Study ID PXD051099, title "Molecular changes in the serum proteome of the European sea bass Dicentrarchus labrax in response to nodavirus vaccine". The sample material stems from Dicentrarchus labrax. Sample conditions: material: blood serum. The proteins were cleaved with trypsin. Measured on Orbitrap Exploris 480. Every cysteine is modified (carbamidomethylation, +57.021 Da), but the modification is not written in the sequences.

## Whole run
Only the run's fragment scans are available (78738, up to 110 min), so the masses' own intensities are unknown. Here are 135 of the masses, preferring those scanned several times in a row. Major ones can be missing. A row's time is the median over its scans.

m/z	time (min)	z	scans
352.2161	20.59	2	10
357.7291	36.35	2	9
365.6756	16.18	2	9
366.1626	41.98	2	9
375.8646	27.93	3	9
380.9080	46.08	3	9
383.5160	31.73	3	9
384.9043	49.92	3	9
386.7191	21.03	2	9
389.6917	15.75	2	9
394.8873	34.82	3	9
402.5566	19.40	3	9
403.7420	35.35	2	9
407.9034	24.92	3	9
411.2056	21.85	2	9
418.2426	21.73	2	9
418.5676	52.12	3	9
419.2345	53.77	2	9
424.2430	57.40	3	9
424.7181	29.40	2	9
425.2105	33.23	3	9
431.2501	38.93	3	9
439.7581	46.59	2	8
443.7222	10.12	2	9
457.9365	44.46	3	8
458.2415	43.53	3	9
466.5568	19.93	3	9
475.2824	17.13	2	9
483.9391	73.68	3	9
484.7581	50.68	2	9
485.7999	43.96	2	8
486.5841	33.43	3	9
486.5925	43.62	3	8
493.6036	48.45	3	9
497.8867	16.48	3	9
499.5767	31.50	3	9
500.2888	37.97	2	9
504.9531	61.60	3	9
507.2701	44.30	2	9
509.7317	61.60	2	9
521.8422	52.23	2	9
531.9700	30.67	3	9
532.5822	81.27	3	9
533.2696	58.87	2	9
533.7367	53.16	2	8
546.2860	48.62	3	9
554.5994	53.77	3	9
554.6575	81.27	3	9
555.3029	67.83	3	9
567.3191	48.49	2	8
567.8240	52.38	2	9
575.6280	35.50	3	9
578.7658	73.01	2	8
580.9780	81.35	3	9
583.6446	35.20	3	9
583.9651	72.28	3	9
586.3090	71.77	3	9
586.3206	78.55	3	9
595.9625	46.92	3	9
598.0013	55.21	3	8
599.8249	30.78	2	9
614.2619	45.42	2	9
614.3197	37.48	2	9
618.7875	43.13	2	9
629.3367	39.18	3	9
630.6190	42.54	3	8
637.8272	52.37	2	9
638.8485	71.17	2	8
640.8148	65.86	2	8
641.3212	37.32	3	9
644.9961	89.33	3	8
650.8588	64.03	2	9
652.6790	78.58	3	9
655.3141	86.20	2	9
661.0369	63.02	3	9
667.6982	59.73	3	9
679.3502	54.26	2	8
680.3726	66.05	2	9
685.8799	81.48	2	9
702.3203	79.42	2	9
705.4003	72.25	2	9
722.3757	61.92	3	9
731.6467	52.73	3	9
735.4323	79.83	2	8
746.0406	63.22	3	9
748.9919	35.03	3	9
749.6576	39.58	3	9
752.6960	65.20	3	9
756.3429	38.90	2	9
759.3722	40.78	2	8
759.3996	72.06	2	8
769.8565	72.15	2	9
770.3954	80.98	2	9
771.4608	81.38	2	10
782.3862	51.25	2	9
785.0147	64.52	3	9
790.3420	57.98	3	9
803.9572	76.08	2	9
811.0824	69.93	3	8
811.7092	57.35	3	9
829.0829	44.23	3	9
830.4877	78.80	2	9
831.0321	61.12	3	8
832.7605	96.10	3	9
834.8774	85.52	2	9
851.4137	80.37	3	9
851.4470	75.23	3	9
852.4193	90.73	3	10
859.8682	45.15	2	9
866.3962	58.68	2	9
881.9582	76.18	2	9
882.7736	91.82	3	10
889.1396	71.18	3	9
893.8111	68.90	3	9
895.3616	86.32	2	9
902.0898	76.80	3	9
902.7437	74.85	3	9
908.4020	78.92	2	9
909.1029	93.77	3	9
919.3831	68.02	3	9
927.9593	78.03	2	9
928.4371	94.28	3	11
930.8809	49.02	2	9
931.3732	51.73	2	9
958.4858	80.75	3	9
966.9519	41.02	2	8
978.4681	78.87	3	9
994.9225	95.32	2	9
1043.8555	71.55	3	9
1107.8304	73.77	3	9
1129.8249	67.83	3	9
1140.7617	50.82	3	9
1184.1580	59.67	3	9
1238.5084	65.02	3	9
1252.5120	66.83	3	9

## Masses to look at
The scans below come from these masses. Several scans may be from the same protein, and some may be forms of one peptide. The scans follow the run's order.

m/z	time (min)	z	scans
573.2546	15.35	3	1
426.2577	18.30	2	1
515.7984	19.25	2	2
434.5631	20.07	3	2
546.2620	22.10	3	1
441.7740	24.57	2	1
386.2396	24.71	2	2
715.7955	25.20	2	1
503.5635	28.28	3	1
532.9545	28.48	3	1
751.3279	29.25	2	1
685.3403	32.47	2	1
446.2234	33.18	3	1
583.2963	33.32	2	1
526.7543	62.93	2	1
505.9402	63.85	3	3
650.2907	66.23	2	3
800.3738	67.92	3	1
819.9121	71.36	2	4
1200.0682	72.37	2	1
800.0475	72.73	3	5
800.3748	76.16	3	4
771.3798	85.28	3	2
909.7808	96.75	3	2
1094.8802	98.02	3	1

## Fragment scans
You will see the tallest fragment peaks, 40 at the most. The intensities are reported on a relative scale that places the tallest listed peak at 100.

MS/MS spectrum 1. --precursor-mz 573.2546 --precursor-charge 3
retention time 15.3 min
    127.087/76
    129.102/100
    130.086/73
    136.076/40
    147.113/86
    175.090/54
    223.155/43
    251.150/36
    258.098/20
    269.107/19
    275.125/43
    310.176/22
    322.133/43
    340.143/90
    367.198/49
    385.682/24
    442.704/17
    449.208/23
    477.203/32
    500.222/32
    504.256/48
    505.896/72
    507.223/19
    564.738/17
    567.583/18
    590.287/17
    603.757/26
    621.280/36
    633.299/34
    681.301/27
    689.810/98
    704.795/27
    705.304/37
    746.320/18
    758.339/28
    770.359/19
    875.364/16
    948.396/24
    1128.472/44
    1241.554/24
Call: unassigned

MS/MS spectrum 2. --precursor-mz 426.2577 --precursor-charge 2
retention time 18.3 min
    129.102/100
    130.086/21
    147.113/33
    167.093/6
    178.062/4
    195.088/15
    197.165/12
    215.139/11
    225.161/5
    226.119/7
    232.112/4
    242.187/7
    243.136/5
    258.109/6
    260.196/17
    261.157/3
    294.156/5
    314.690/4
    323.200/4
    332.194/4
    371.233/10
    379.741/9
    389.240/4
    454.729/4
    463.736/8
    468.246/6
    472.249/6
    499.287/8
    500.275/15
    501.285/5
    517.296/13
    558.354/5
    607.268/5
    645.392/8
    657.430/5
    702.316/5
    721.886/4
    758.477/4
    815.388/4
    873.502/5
Call: GHVILAGGK
ID confidence: 0.99
Other candidates: none in contention
What each peak is: [(129.102, "y1-H2O"), (147.113, "y1"), (130.086, "y1-NH3"), (195.088, "b2"), (167.093, "a2"), (294.156, "b3"), (558.354, "y6"), (657.430, "y7"), (389.240, "y8-NH3(2+)"), (332.194, "y4"), (261.157, "y3")]

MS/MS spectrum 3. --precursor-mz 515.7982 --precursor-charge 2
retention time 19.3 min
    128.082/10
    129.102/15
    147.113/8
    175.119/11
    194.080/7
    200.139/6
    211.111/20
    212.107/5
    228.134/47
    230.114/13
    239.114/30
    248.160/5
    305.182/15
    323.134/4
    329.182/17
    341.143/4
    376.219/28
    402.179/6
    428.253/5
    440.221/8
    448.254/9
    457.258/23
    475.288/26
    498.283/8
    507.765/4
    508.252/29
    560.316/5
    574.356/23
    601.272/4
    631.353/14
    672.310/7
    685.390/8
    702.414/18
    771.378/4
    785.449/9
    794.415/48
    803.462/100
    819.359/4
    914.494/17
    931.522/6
Call: VQTQVVAGTK
ID confidence: 0.99
Other candidates: none in contention
What each peak is: [(803.462, "y8"), (228.134, "b2"), (376.219, "y4"), (475.288, "y5"), (574.356, "y6"), (457.258, "y9-H2O(2+)"), (211.111, "b2-NH3"), (702.414, "y7"), (329.182, "b3"), (914.494, "y9-NH3"), (129.102, "y1-H2O"), (305.182, "y3"), (230.114, "QT internal"), (785.449, "y8-H2O"), (685.390, "y7-NH3"), (147.113, "y1"), (931.522, "y9"), (200.139, "a2"), (248.160, "y2"), (428.253, "TQVV internal")]

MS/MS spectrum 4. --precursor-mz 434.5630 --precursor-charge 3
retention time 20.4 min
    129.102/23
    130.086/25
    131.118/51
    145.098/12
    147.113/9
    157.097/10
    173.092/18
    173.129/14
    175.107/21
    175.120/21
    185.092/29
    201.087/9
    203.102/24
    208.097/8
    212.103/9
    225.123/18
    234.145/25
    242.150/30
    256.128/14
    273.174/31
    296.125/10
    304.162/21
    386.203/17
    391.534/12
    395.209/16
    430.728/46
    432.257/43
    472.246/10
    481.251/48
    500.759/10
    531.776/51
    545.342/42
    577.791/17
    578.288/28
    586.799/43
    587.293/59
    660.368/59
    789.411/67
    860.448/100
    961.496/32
Call: not identified
Several fragments fit a peptide of similar m/z: IQTTAEDIKER (3+), giving y1 175.120, b2 242.150, y2 304.162, y3 432.257, y4 545.342, y5 660.368, y6 789.411, y7 860.448, y8 961.496

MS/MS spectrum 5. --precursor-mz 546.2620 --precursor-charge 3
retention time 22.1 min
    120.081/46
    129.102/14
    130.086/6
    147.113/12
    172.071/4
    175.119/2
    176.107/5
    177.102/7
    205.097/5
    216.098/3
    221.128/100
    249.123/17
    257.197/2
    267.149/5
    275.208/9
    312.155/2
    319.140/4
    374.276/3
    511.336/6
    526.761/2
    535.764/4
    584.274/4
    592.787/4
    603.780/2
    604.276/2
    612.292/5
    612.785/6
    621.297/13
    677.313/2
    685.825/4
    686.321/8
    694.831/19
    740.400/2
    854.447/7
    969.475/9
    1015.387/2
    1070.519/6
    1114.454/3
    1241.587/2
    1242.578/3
Call: TFFGNTDNNDHVKK
ID confidence: 0.99
Other candidates: none in contention
What each peak is: [(221.128, "a2"), (120.081, "imm F"), (694.831, "y12(2+)"), (249.123, "b2"), (129.102, "y1-H2O"), (621.297, "y11(2+)"), (147.113, "y1"), (275.208, "y2"), (969.475, "y8"), (686.321, "y12-NH3(2+)"), (177.102, "FG-CO internal"), (854.447, "y7"), (130.086, "y1-NH3"), (1070.519, "y9"), (511.336, "y4"), (612.785, "y11-NH3(2+)"), (205.097, "FG internal"), (612.292, "y11-H2O(2+)"), (592.787, "y10(2+)"), (685.825, "y12-H2O(2+)"), (535.764, "y9(2+)"), (319.140, "FGN internal"), (172.071, "GN internal"), (584.274, "y10-NH3(2+)"), (216.098, "NT internal"), (374.276, "y3"), (740.400, "y6"), (1241.587, "y11"), (257.197, "y2-H2O"), (526.761, "y9-H2O(2+)")]

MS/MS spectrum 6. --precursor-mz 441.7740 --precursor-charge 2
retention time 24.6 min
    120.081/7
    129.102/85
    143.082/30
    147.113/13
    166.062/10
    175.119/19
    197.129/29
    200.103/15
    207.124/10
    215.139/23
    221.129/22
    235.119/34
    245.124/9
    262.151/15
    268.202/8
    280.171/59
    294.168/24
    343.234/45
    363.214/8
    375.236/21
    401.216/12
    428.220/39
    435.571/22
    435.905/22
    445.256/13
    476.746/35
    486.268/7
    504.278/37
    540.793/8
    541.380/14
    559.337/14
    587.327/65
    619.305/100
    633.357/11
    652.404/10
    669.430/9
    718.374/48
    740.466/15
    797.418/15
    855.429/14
Call: AAAQVVPVK
ID confidence: 0.90
Other candidates: none in contention
What each peak is: [(129.102, "y1-H2O"), (343.234, "y3"), (143.082, "b2"), (740.466, "y7"), (147.113, "y1"), (652.404, "y6-NH3"), (669.430, "y6")]
Probably mixed in: ELKPHVDELSR (3+), giving y1 175.119, y2 262.151, y3 375.236, y4 504.278, y5 619.305, y6 718.374, y7 855.429

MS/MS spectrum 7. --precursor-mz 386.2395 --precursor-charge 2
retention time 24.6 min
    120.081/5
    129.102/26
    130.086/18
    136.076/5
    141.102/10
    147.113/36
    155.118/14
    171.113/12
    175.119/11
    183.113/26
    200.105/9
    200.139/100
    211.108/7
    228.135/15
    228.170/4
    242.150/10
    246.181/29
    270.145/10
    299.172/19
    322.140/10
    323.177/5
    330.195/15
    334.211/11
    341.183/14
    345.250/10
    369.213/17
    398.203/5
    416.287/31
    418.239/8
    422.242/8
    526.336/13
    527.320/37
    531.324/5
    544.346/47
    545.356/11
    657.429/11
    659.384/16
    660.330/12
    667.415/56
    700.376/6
Call: QVAQVVK
ID confidence: 0.70
Other candidates: VQQGIVK (0.30)
What each peak is (top candidate): [(200.139, "a2"), (544.346, "y5"), (527.320, "y5-NH3"), (147.113, "y1"), (246.181, "y2"), (129.102, "y1-H2O"), (299.172, "b3"), (130.086, "y1-NH3"), (228.135, "b2"), (171.113, "VA internal"), (345.250, "y3"), (200.105, "AQ internal"), (211.108, "b2-NH3"), (228.170, "y2-H2O")]

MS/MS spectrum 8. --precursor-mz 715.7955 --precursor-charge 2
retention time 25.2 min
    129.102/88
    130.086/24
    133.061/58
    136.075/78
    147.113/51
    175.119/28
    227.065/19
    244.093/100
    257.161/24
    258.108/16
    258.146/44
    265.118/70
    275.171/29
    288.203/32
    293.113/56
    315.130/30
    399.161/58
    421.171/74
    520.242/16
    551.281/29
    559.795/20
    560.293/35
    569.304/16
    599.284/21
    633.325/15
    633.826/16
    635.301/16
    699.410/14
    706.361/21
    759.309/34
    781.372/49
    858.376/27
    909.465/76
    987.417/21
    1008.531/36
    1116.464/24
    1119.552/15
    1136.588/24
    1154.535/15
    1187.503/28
Call: DQAEEVCTVHQD
ID confidence: 0.99
Other candidates: none in contention
What each peak is: [(244.093, "b2"), (399.161, "y3"), (759.309, "y6"), (315.130, "b3"), (1187.503, "y10"), (858.376, "y7"), (1116.464, "y9"), (599.284, "y5"), (987.417, "y8"), (227.065, "b2-NH3")]

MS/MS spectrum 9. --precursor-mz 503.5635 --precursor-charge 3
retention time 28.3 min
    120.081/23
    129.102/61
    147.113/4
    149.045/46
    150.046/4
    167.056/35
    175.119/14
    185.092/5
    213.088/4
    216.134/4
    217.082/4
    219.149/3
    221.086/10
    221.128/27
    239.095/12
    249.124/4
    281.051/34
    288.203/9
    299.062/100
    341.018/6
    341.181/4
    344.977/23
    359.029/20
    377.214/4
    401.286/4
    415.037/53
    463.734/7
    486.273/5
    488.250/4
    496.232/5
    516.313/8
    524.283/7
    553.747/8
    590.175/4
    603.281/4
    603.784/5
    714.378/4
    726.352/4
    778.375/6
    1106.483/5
Against scan 5, this peptide measures about 128.10 Da lighter. Shared peaks include that scan's b2 and y1. Shifted by that mass: that scan's y7 to 726.352 (y6 here).
Call: TFFGNTDNNDHVK
ID confidence: 0.90
Other candidates: none in contention
What each peak is: [(129.102, "y1-H2O"), (221.128, "a2"), (120.081, "imm F"), (726.352, "y6"), (249.124, "b2"), (147.113, "y1")]

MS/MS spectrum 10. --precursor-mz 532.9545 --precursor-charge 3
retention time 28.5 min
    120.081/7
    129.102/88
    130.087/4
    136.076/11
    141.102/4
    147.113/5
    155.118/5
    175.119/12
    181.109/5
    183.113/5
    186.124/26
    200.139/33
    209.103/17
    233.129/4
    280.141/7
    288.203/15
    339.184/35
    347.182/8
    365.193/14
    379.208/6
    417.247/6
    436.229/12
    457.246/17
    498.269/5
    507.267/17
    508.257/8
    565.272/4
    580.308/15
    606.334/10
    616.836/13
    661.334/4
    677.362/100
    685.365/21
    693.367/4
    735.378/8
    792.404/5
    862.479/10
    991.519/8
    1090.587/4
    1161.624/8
Call: NIHAAVEGKPYELR
ID confidence: 0.99
Other candidates: none in contention
What each peak is: [(677.362, "y5"), (339.184, "y5(2+)"), (200.139, "a2"), (186.124, "GK internal"), (685.365, "y12(2+)"), (209.103, "HA internal"), (457.246, "y12(3+)"), (507.267, "b5"), (288.203, "y2"), (580.308, "y4"), (365.193, "b3"), (616.836, "y11(2+)"), (436.229, "b4"), (175.119, "y1"), (136.076, "imm Y"), (862.479, "y7"), (606.334, "b6"), (1161.624, "y10"), (991.519, "y8"), (347.182, "b3-H2O"), (735.378, "b7"), (280.141, "HAA internal"), (379.208, "HAAV internal"), (417.247, "y3"), (792.404, "b8"), (181.109, "HA-CO internal"), (1090.587, "y9")]

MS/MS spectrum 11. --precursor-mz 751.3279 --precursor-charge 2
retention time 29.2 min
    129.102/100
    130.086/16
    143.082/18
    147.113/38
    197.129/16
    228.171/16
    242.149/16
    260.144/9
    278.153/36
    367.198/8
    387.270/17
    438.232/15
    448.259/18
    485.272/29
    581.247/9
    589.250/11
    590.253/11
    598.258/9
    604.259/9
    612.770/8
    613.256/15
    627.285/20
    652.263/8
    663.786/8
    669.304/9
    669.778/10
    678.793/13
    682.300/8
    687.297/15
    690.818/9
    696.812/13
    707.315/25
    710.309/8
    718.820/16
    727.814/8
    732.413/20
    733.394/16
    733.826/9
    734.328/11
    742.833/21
Call: no confident match

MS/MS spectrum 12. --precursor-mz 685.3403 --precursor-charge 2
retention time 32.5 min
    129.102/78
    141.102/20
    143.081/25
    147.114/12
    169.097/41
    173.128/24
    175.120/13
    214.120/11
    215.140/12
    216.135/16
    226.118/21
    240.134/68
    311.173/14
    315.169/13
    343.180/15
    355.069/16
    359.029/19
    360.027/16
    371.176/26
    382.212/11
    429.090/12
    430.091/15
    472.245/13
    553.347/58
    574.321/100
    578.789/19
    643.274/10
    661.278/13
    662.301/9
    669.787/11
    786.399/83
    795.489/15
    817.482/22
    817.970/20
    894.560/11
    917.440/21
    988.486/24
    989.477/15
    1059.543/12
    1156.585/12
Call: AAAPAAMPDPGATTK
ID confidence: 0.99
Other candidates: none in contention
What each peak is: [(574.321, "y6"), (786.399, "y8"), (129.102, "y1-H2O"), (240.134, "AAP internal"), (371.176, "PAAM internal"), (143.081, "b2"), (988.486, "y10"), (226.118, "PGA internal"), (917.440, "y9"), (578.789, "y12(2+)"), (311.173, "b4"), (1156.585, "y12"), (147.114, "y1"), (382.212, "b5"), (214.120, "b3")]

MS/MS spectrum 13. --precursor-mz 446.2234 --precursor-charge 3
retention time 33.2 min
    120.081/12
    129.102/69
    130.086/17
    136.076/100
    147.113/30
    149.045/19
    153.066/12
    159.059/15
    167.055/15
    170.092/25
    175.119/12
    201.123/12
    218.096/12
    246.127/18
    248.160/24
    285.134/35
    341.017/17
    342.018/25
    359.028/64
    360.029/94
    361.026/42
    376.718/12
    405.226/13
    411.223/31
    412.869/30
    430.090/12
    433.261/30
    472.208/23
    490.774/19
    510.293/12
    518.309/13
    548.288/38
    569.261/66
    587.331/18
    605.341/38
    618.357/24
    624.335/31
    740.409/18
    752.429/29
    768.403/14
Call: no confident match

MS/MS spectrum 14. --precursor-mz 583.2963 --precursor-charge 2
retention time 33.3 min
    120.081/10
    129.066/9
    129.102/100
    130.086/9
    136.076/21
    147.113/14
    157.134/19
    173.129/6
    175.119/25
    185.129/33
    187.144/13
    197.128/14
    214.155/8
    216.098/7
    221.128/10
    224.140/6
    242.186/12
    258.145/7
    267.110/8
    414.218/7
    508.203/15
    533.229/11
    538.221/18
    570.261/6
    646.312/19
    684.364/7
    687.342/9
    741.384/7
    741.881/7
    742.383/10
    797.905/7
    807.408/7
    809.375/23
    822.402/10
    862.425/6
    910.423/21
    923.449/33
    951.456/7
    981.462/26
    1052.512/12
Call: LAATYINEDR
ID confidence: 0.99
Other candidates: none in contention
What each peak is: [(185.129, "b2"), (981.462, "y8"), (175.119, "y1"), (809.375, "y6"), (910.423, "y7"), (136.076, "imm Y"), (646.312, "y5"), (157.134, "a2"), (1052.512, "y9"), (533.229, "y4")]

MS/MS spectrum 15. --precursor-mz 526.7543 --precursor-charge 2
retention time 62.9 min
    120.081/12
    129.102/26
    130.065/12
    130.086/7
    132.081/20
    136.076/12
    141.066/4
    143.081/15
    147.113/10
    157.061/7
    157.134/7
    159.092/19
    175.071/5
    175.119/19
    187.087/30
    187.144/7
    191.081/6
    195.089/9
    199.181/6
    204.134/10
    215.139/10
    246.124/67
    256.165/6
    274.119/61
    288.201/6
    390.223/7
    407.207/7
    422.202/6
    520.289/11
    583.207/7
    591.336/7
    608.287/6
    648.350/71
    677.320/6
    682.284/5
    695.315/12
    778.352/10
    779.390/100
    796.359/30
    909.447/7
Call: SWMGAITMR
ID confidence: 0.99
Other candidates: none in contention
What each peak is: [(779.390, "y7"), (648.350, "y6"), (246.124, "a2"), (274.119, "b2"), (159.092, "imm W"), (175.119, "y1"), (520.289, "y4"), (215.139, "IT internal"), (591.336, "y5"), (187.144, "IT-CO internal"), (407.207, "y3")]

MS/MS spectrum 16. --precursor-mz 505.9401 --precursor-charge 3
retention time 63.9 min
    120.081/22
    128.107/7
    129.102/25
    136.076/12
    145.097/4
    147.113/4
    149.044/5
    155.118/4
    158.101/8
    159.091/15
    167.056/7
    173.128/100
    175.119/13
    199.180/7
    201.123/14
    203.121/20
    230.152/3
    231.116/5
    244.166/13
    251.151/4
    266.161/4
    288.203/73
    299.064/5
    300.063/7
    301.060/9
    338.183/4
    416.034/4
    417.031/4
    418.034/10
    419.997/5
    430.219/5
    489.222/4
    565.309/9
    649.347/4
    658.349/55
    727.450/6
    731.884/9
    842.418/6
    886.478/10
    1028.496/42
Call: TVWSRPWLSDIR
ID confidence: 0.80
Other candidates: none in contention
What each peak is: [(173.128, "a2"), (288.203, "y2"), (658.349, "y10(2+)"), (159.091, "imm W"), (201.123, "b2"), (175.119, "y1"), (886.478, "y7"), (565.309, "y9(2+)"), (430.219, "WSR internal"), (649.347, "y10-H2O(2+)")]

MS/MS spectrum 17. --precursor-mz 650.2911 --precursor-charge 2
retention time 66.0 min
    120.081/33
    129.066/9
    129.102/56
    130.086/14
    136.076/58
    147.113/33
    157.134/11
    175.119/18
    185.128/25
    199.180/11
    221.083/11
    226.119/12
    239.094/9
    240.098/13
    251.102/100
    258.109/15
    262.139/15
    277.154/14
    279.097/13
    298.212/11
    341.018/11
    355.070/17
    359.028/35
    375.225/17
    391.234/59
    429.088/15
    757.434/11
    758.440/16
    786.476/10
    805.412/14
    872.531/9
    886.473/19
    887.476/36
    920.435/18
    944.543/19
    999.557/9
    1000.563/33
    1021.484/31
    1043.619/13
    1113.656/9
Call: DYTDDEGLPFK
ID confidence: 0.99
Other candidates: none in contention
What each peak is: [(251.102, "a2"), (391.234, "y3"), (136.076, "imm Y"), (129.102, "y1-H2O"), (120.081, "imm F"), (147.113, "y1"), (1021.484, "y9"), (920.435, "y8"), (805.412, "y7"), (277.154, "y2-NH3"), (130.086, "y1-NH3"), (279.097, "b2")]

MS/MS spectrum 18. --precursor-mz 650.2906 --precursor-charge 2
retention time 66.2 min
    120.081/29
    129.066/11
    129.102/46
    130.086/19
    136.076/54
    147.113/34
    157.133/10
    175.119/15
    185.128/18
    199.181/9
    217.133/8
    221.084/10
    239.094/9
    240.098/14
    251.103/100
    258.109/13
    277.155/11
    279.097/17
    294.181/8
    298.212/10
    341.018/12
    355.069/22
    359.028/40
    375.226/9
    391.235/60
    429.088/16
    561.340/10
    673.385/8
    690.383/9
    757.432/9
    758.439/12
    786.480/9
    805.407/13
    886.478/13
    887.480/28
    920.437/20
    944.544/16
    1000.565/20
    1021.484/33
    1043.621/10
Same precursor as scan 17 and at about the same time. The peaks in common include scan 17's b2, y1, y3, y7, y8 and y9.
Call: DYTDDEGLPFK
ID confidence: 0.99
Other candidates: none in contention
What each peak is: [(251.103, "a2"), (391.235, "y3"), (136.076, "imm Y"), (129.102, "y1-H2O"), (147.113, "y1"), (1021.484, "y9"), (120.081, "imm F"), (920.437, "y8"), (130.086, "y1-NH3"), (279.097, "b2"), (805.407, "y7"), (277.155, "y2-NH3"), (561.340, "y5"), (690.383, "y6"), (294.181, "y2")]

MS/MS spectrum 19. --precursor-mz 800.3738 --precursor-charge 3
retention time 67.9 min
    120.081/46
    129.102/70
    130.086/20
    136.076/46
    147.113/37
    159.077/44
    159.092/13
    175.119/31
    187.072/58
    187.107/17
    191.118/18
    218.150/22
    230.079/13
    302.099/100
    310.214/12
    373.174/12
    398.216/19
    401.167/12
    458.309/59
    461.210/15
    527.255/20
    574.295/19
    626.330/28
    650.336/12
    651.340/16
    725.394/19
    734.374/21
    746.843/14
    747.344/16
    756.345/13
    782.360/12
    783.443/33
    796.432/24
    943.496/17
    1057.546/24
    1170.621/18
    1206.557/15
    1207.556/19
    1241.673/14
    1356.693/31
Call: DADVNDEGVQN[Deamidated]ALNFAVVEHNK
ID confidence: 0.90
Other candidates: none in contention
What each peak is: [(302.099, "b3"), (129.102, "y1-H2O"), (187.072, "b2"), (120.081, "imm F"), (159.077, "a2"), (147.113, "y1"), (1356.693, "y12"), (626.330, "y5"), (1057.546, "y9"), (796.432, "y7"), (130.086, "y1-NH3"), (527.255, "y4"), (725.394, "y6"), (398.216, "y3"), (1170.621, "y10"), (943.496, "y8"), (1241.673, "y11"), (230.079, "ND internal"), (373.174, "a4"), (401.167, "b4")]

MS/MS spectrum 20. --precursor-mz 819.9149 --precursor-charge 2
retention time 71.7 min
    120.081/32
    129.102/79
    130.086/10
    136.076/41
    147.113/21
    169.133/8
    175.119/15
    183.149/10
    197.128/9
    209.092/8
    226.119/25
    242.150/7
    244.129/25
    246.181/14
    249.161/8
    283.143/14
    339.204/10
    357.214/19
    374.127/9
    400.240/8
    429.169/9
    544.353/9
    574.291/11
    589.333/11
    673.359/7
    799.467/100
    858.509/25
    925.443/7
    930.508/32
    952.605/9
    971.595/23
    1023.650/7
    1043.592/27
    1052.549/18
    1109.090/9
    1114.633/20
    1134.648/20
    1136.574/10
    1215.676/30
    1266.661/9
Call: GSNDMYLSQVAQVVK
ID confidence: 0.99
Other candidates: none in contention
What each peak is: [(129.102, "y1-H2O"), (136.076, "imm Y"), (858.509, "y8"), (971.595, "y9"), (147.113, "y1"), (1134.648, "y10"), (246.181, "y2"), (130.086, "y1-NH3"), (374.127, "b4"), (544.353, "y5")]

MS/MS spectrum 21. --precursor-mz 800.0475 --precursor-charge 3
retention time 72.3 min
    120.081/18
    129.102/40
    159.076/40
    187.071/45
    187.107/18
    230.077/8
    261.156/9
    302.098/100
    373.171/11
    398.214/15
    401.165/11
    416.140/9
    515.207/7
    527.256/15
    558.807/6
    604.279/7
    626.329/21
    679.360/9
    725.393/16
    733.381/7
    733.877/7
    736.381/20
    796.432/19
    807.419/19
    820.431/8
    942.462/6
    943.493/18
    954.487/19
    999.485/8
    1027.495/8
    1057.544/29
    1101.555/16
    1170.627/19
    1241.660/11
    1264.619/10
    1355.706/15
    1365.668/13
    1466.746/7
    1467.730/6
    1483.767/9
Against scan 19, the neutral mass is about 0.98 Da lighter. Shared peaks include that scan's y4, y5, y6, y7, y8, y9, y10 and y11. Shifted by that mass: that scan's y12 to 1355.706.
Call: DADVNDEGVQNALNFAVVEHNK
ID confidence: 0.99
Other candidates: none in contention
What each peak is: [(302.098, "b3"), (187.071, "b2"), (159.076, "a2"), (129.102, "y1-H2O"), (1057.544, "y9"), (626.329, "y5"), (796.432, "y7"), (1170.627, "y10"), (943.493, "y8"), (120.081, "imm F"), (725.393, "y6"), (527.256, "y4"), (1355.706, "y12"), (398.214, "y3"), (373.171, "a4"), (401.165, "b4"), (1241.660, "y11"), (416.140, "NDEG internal"), (1483.767, "y13"), (261.156, "y2"), (230.077, "ND internal"), (820.431, "y15(2+)"), (999.485, "y18(2+)"), (733.877, "y13-NH3(2+)"), (733.381, "y13-H2O(2+)"), (1466.746, "y13-NH3"), (515.207, "b5"), (942.462, "y17(2+)")]

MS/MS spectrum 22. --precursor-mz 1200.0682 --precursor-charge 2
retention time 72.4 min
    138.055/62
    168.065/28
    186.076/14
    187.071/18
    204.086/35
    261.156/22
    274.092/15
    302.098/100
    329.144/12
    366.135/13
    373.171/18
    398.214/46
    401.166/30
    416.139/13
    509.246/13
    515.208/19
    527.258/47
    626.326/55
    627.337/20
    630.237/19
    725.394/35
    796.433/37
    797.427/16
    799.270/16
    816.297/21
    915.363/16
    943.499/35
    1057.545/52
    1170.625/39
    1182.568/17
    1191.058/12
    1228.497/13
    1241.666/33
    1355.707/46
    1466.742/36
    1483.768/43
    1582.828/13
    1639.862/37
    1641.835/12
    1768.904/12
Call: DADVNDEGVQNALNFAVVEHNK selected as M+1
ID confidence: 0.99
Other candidates: none in contention
What each peak is: [(302.098, "b3"), (626.326, "y5"), (1057.545, "y9"), (527.258, "y4"), (1355.707, "y12"), (398.214, "y3"), (1483.768, "y13"), (1170.625, "y10"), (796.433, "y7"), (1639.862, "y15"), (1466.742, "y13-NH3"), (943.499, "y8"), (725.394, "y6"), (1241.666, "y11"), (401.166, "b4"), (261.156, "y2"), (816.297, "b8"), (515.208, "b5"), (630.237, "b6"), (373.171, "a4"), (187.071, "b2"), (799.270, "b8-NH3"), (915.363, "b9"), (509.246, "y4-H2O"), (1582.828, "y14"), (416.139, "NDEG internal"), (1228.497, "b12"), (329.144, "DVN internal"), (1191.058, "precursor-NH3(2+)"), (1768.904, "y16")]

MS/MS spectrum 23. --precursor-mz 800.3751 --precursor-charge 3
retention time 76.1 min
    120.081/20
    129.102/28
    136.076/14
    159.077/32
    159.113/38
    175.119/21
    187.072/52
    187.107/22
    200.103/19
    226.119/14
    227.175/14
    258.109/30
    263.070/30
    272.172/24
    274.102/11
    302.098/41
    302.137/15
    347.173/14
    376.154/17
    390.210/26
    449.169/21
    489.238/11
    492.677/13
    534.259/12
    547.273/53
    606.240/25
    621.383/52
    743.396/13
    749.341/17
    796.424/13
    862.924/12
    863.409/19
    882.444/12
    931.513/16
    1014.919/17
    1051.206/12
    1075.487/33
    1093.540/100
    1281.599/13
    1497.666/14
Call: DADVNDEGVQN[Deamidated]ALNFAVVEHNK
ID confidence: 0.20
Other candidates: DADVN[Deamidated]DEGVQNALNFAVVEHNK (0.15); DADVNDEGVQ[Deamidated]NALNFAVVEHNK (0.10); DADVNDEGVQNALN[Deamidated]FAVVEHNK (0.10)
What each peak is (top candidate): [(187.072, "b2"), (302.098, "b3"), (159.077, "a2"), (129.102, "y1-H2O"), (390.210, "y7-NH3(2+)"), (120.081, "imm F"), (796.424, "y7"), (274.102, "a3")]

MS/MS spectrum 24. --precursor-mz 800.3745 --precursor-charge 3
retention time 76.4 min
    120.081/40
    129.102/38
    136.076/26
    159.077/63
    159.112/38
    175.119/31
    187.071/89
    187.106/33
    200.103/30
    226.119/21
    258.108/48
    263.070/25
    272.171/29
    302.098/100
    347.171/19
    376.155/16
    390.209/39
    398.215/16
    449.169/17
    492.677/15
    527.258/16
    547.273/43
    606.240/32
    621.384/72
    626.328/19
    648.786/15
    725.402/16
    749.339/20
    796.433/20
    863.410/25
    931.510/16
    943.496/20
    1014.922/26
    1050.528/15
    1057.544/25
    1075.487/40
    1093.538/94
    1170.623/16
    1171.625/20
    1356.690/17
Same precursor as scan 19, but 9 min later. The peaks in common include scan 19's y4, y5, y6, y7, y8, y9, y10 and y12.
Call: DADVNDEGVQN[Deamidated]ALNFAVVEHNK
ID confidence: 0.85
Other candidates: none in contention
What each peak is: [(302.098, "b3"), (187.071, "b2"), (159.077, "a2"), (120.081, "imm F"), (390.209, "y7-NH3(2+)"), (129.102, "y1-H2O"), (1057.544, "y9"), (943.496, "y8"), (1171.625, "y10+i"), (796.433, "y7"), (626.328, "y5"), (1356.690, "y12"), (725.402, "y6"), (398.215, "y3"), (527.258, "y4"), (1170.623, "y10")]

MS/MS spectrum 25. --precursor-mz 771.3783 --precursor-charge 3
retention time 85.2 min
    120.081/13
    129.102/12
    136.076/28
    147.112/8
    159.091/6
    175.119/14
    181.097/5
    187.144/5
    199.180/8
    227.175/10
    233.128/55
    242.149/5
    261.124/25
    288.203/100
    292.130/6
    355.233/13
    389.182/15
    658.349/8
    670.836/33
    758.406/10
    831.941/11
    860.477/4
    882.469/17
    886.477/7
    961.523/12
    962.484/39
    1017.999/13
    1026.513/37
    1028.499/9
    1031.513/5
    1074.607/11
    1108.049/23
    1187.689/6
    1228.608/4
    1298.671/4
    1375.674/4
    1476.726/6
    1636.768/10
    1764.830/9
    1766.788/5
Call: PYQCTFTVWSRPWLSDIR
ID confidence: 0.99
Other candidates: none in contention
What each peak is: [(288.203, "y2"), (233.128, "a2"), (962.484, "y15(2+)"), (1026.513, "y16(2+)"), (136.076, "imm Y"), (261.124, "b2"), (1108.049, "y17(2+)"), (882.469, "y14(2+)"), (389.182, "b3"), (175.119, "y1"), (1017.999, "y16-NH3(2+)"), (120.081, "imm F"), (831.941, "y13(2+)"), (758.406, "y12(2+)"), (658.349, "y10(2+)"), (886.477, "y7"), (159.091, "imm W"), (292.130, "YQ internal"), (1298.671, "y10-NH3")]

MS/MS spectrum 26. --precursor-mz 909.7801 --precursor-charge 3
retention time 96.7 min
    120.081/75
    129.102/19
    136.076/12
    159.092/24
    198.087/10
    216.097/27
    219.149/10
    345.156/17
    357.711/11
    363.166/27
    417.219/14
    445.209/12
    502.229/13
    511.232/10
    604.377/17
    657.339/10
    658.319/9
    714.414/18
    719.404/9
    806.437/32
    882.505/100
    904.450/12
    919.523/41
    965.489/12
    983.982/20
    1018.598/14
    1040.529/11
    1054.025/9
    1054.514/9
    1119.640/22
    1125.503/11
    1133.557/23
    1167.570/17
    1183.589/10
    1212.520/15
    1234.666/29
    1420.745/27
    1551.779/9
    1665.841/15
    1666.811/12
Call: QSFVGEISDVNMWDTVLSDSTIRK
ID confidence: 0.99
Other candidates: none in contention
What each peak is: [(120.081, "imm F"), (919.523, "y8"), (806.437, "y7"), (1234.666, "y11"), (363.166, "b3"), (1420.745, "y12"), (216.097, "b2"), (159.092, "imm W"), (1133.557, "y20(2+)"), (1119.640, "y10"), (983.982, "y17(2+)"), (129.102, "y1-H2O"), (345.156, "b3-H2O"), (604.377, "y5"), (1665.841, "y14"), (1018.598, "y9"), (502.229, "b5-NH3"), (445.209, "b4-NH3"), (1040.529, "y18(2+)"), (198.087, "b2-H2O"), (719.404, "y6"), (1551.779, "y13")]

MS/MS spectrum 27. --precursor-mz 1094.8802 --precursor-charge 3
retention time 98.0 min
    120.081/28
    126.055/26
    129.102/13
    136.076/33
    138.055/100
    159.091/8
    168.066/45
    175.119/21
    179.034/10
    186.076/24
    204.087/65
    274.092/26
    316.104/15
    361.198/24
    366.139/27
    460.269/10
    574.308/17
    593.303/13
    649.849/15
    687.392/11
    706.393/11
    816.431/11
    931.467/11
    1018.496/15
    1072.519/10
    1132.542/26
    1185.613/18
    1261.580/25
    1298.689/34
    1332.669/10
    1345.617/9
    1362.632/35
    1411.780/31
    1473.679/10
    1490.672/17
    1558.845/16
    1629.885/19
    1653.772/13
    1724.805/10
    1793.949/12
Call: VATELSGEREIILFAYQTENSDELNVWR
ID confidence: 0.99
Other candidates: none in contention
What each peak is: [(1362.632, "y11"), (1298.689, "b12"), (136.076, "imm Y"), (1411.780, "b13"), (120.081, "imm F"), (1132.542, "y9"), (1261.580, "y10"), (361.198, "y2"), (175.119, "y1"), (1629.885, "b15"), (1185.613, "b11"), (574.308, "y4"), (1490.672, "y12"), (1558.845, "b14"), (1018.496, "y8"), (649.849, "b12(2+)"), (1653.772, "y13"), (593.303, "b11(2+)"), (931.467, "y7"), (816.431, "y6"), (687.392, "y5"), (706.393, "b13(2+)"), (1072.519, "b10"), (1473.679, "y12-NH3"), (460.269, "y3"), (1332.669, "y22-H2O(2+)"), (1724.805, "y14"), (1345.617, "y11-NH3"), (159.091, "imm W")]

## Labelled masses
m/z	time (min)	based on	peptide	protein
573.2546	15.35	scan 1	no label	-
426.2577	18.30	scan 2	GHVILAGGK	Pentraxin family member (A0A8P4GGZ5)
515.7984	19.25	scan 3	VQTQVVAGTK	Cystatin C (amyloid angiopathy and cerebral hemorrhage) (A0A8C4DDY2)
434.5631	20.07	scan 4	no label	-
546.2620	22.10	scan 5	TFFGNTDNNDHVKK	ferroxidase (A0A8C4P120)
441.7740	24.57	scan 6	AAAQVVPVK	si:ch211-262h13.5
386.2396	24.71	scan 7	QVAQVVK (uncertain)	Cystatin C (amyloid angiopathy and cerebral hemorrhage) (A0A8C4DDY2), if the peptide is right
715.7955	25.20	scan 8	DQAEEVCTVHQD	Cystatin C (amyloid angiopathy and cerebral hemorrhage) (A0A8C4DDY2)
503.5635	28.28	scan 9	TFFGNTDNNDHVK	ferroxidase (A0A8C4P120)
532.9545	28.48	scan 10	NIHAAVEGKPYELR	icam5
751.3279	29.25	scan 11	no label	-
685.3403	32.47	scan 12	AAAPAAMPDPGATTK	icam5
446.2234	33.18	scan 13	no label	-
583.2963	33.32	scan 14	LAATYINEDR	si:ch211-262h13.5
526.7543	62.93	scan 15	SWMGAITMR	ferroxidase (A0A8C4P120)
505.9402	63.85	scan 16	TVWSRPWLSDIR (uncertain)	Cystatin C (amyloid angiopathy and cerebral hemorrhage) (A0A8C4DDY2), if the peptide is right
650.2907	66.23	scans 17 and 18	DYTDDEGLPFK	ferroxidase (A0A8C4P120)
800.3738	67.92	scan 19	DADVNDEGVQN[Deamidated]ALNFAVVEHNK	Cystatin C (amyloid angiopathy and cerebral hemorrhage) (A0A8C4DDY2)
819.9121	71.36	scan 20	GSNDMYLSQVAQVVK	Cystatin C (amyloid angiopathy and cerebral hemorrhage) (A0A8C4DDY2)
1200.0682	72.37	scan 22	DADVNDEGVQNALNFAVVEHNK selected as M+1	Cystatin C (amyloid angiopathy and cerebral hemorrhage) (A0A8C4DDY2)
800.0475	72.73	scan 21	DADVNDEGVQNALNFAVVEHNK	Cystatin C (amyloid angiopathy and cerebral hemorrhage) (A0A8C4DDY2)
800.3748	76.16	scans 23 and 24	DADVNDEGVQN[Deamidated]ALNFAVVEHNK	Cystatin C (amyloid angiopathy and cerebral hemorrhage) (A0A8C4DDY2)
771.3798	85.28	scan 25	PYQCTFTVWSRPWLSDIR	Cystatin C (amyloid angiopathy and cerebral hemorrhage) (A0A8C4DDY2)
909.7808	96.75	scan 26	QSFVGEISDVNMWDTVLSDSTIRK	Pentraxin family member (A0A8P4GGZ5)
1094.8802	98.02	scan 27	VATELSGEREIILFAYQTENSDELNVWR	Pentraxin family member (A0A8P4GGZ5)

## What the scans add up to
- Scans 2, 26 and 27: 3 peptides of Pentraxin family member (LOC127356677, A0A8P4GGZ5). These scans cover residues 68-95, 152-160 and 178-201 of its 234 residues.
- Scans 3, 8, 19, 20, 21, 22, 24 and 25: 5 peptides of Cystatin C (amyloid angiopathy and cerebral hemorrhage) (A0A8C4DDY2). These scans cover residues 10-56, 71-82 and 86-103 of its 109 residues. Scans 7, 16 and 23 may belong here too.
- Scans 5, 9, 15, 17 and 18: 4 peptides of ferroxidase (f5, A0A8C4P120). These scans cover residues 1929-1953 and 1970-1978 of its 1987 residues.
- Scans 6 and 14: 2 peptides of Cystatin fetuin-B-type domain-containing protein (si:ch211-262h13.5, A0A8C4HMV3). These scans cover residues 50-59 and 197-205 of its 431 residues.
- Scans 10 and 12: 2 peptides of Ig-like domain-containing protein (icam5, A0A8C4HE09). These scans cover residues 415-428 and 596-610 of its 1399 residues.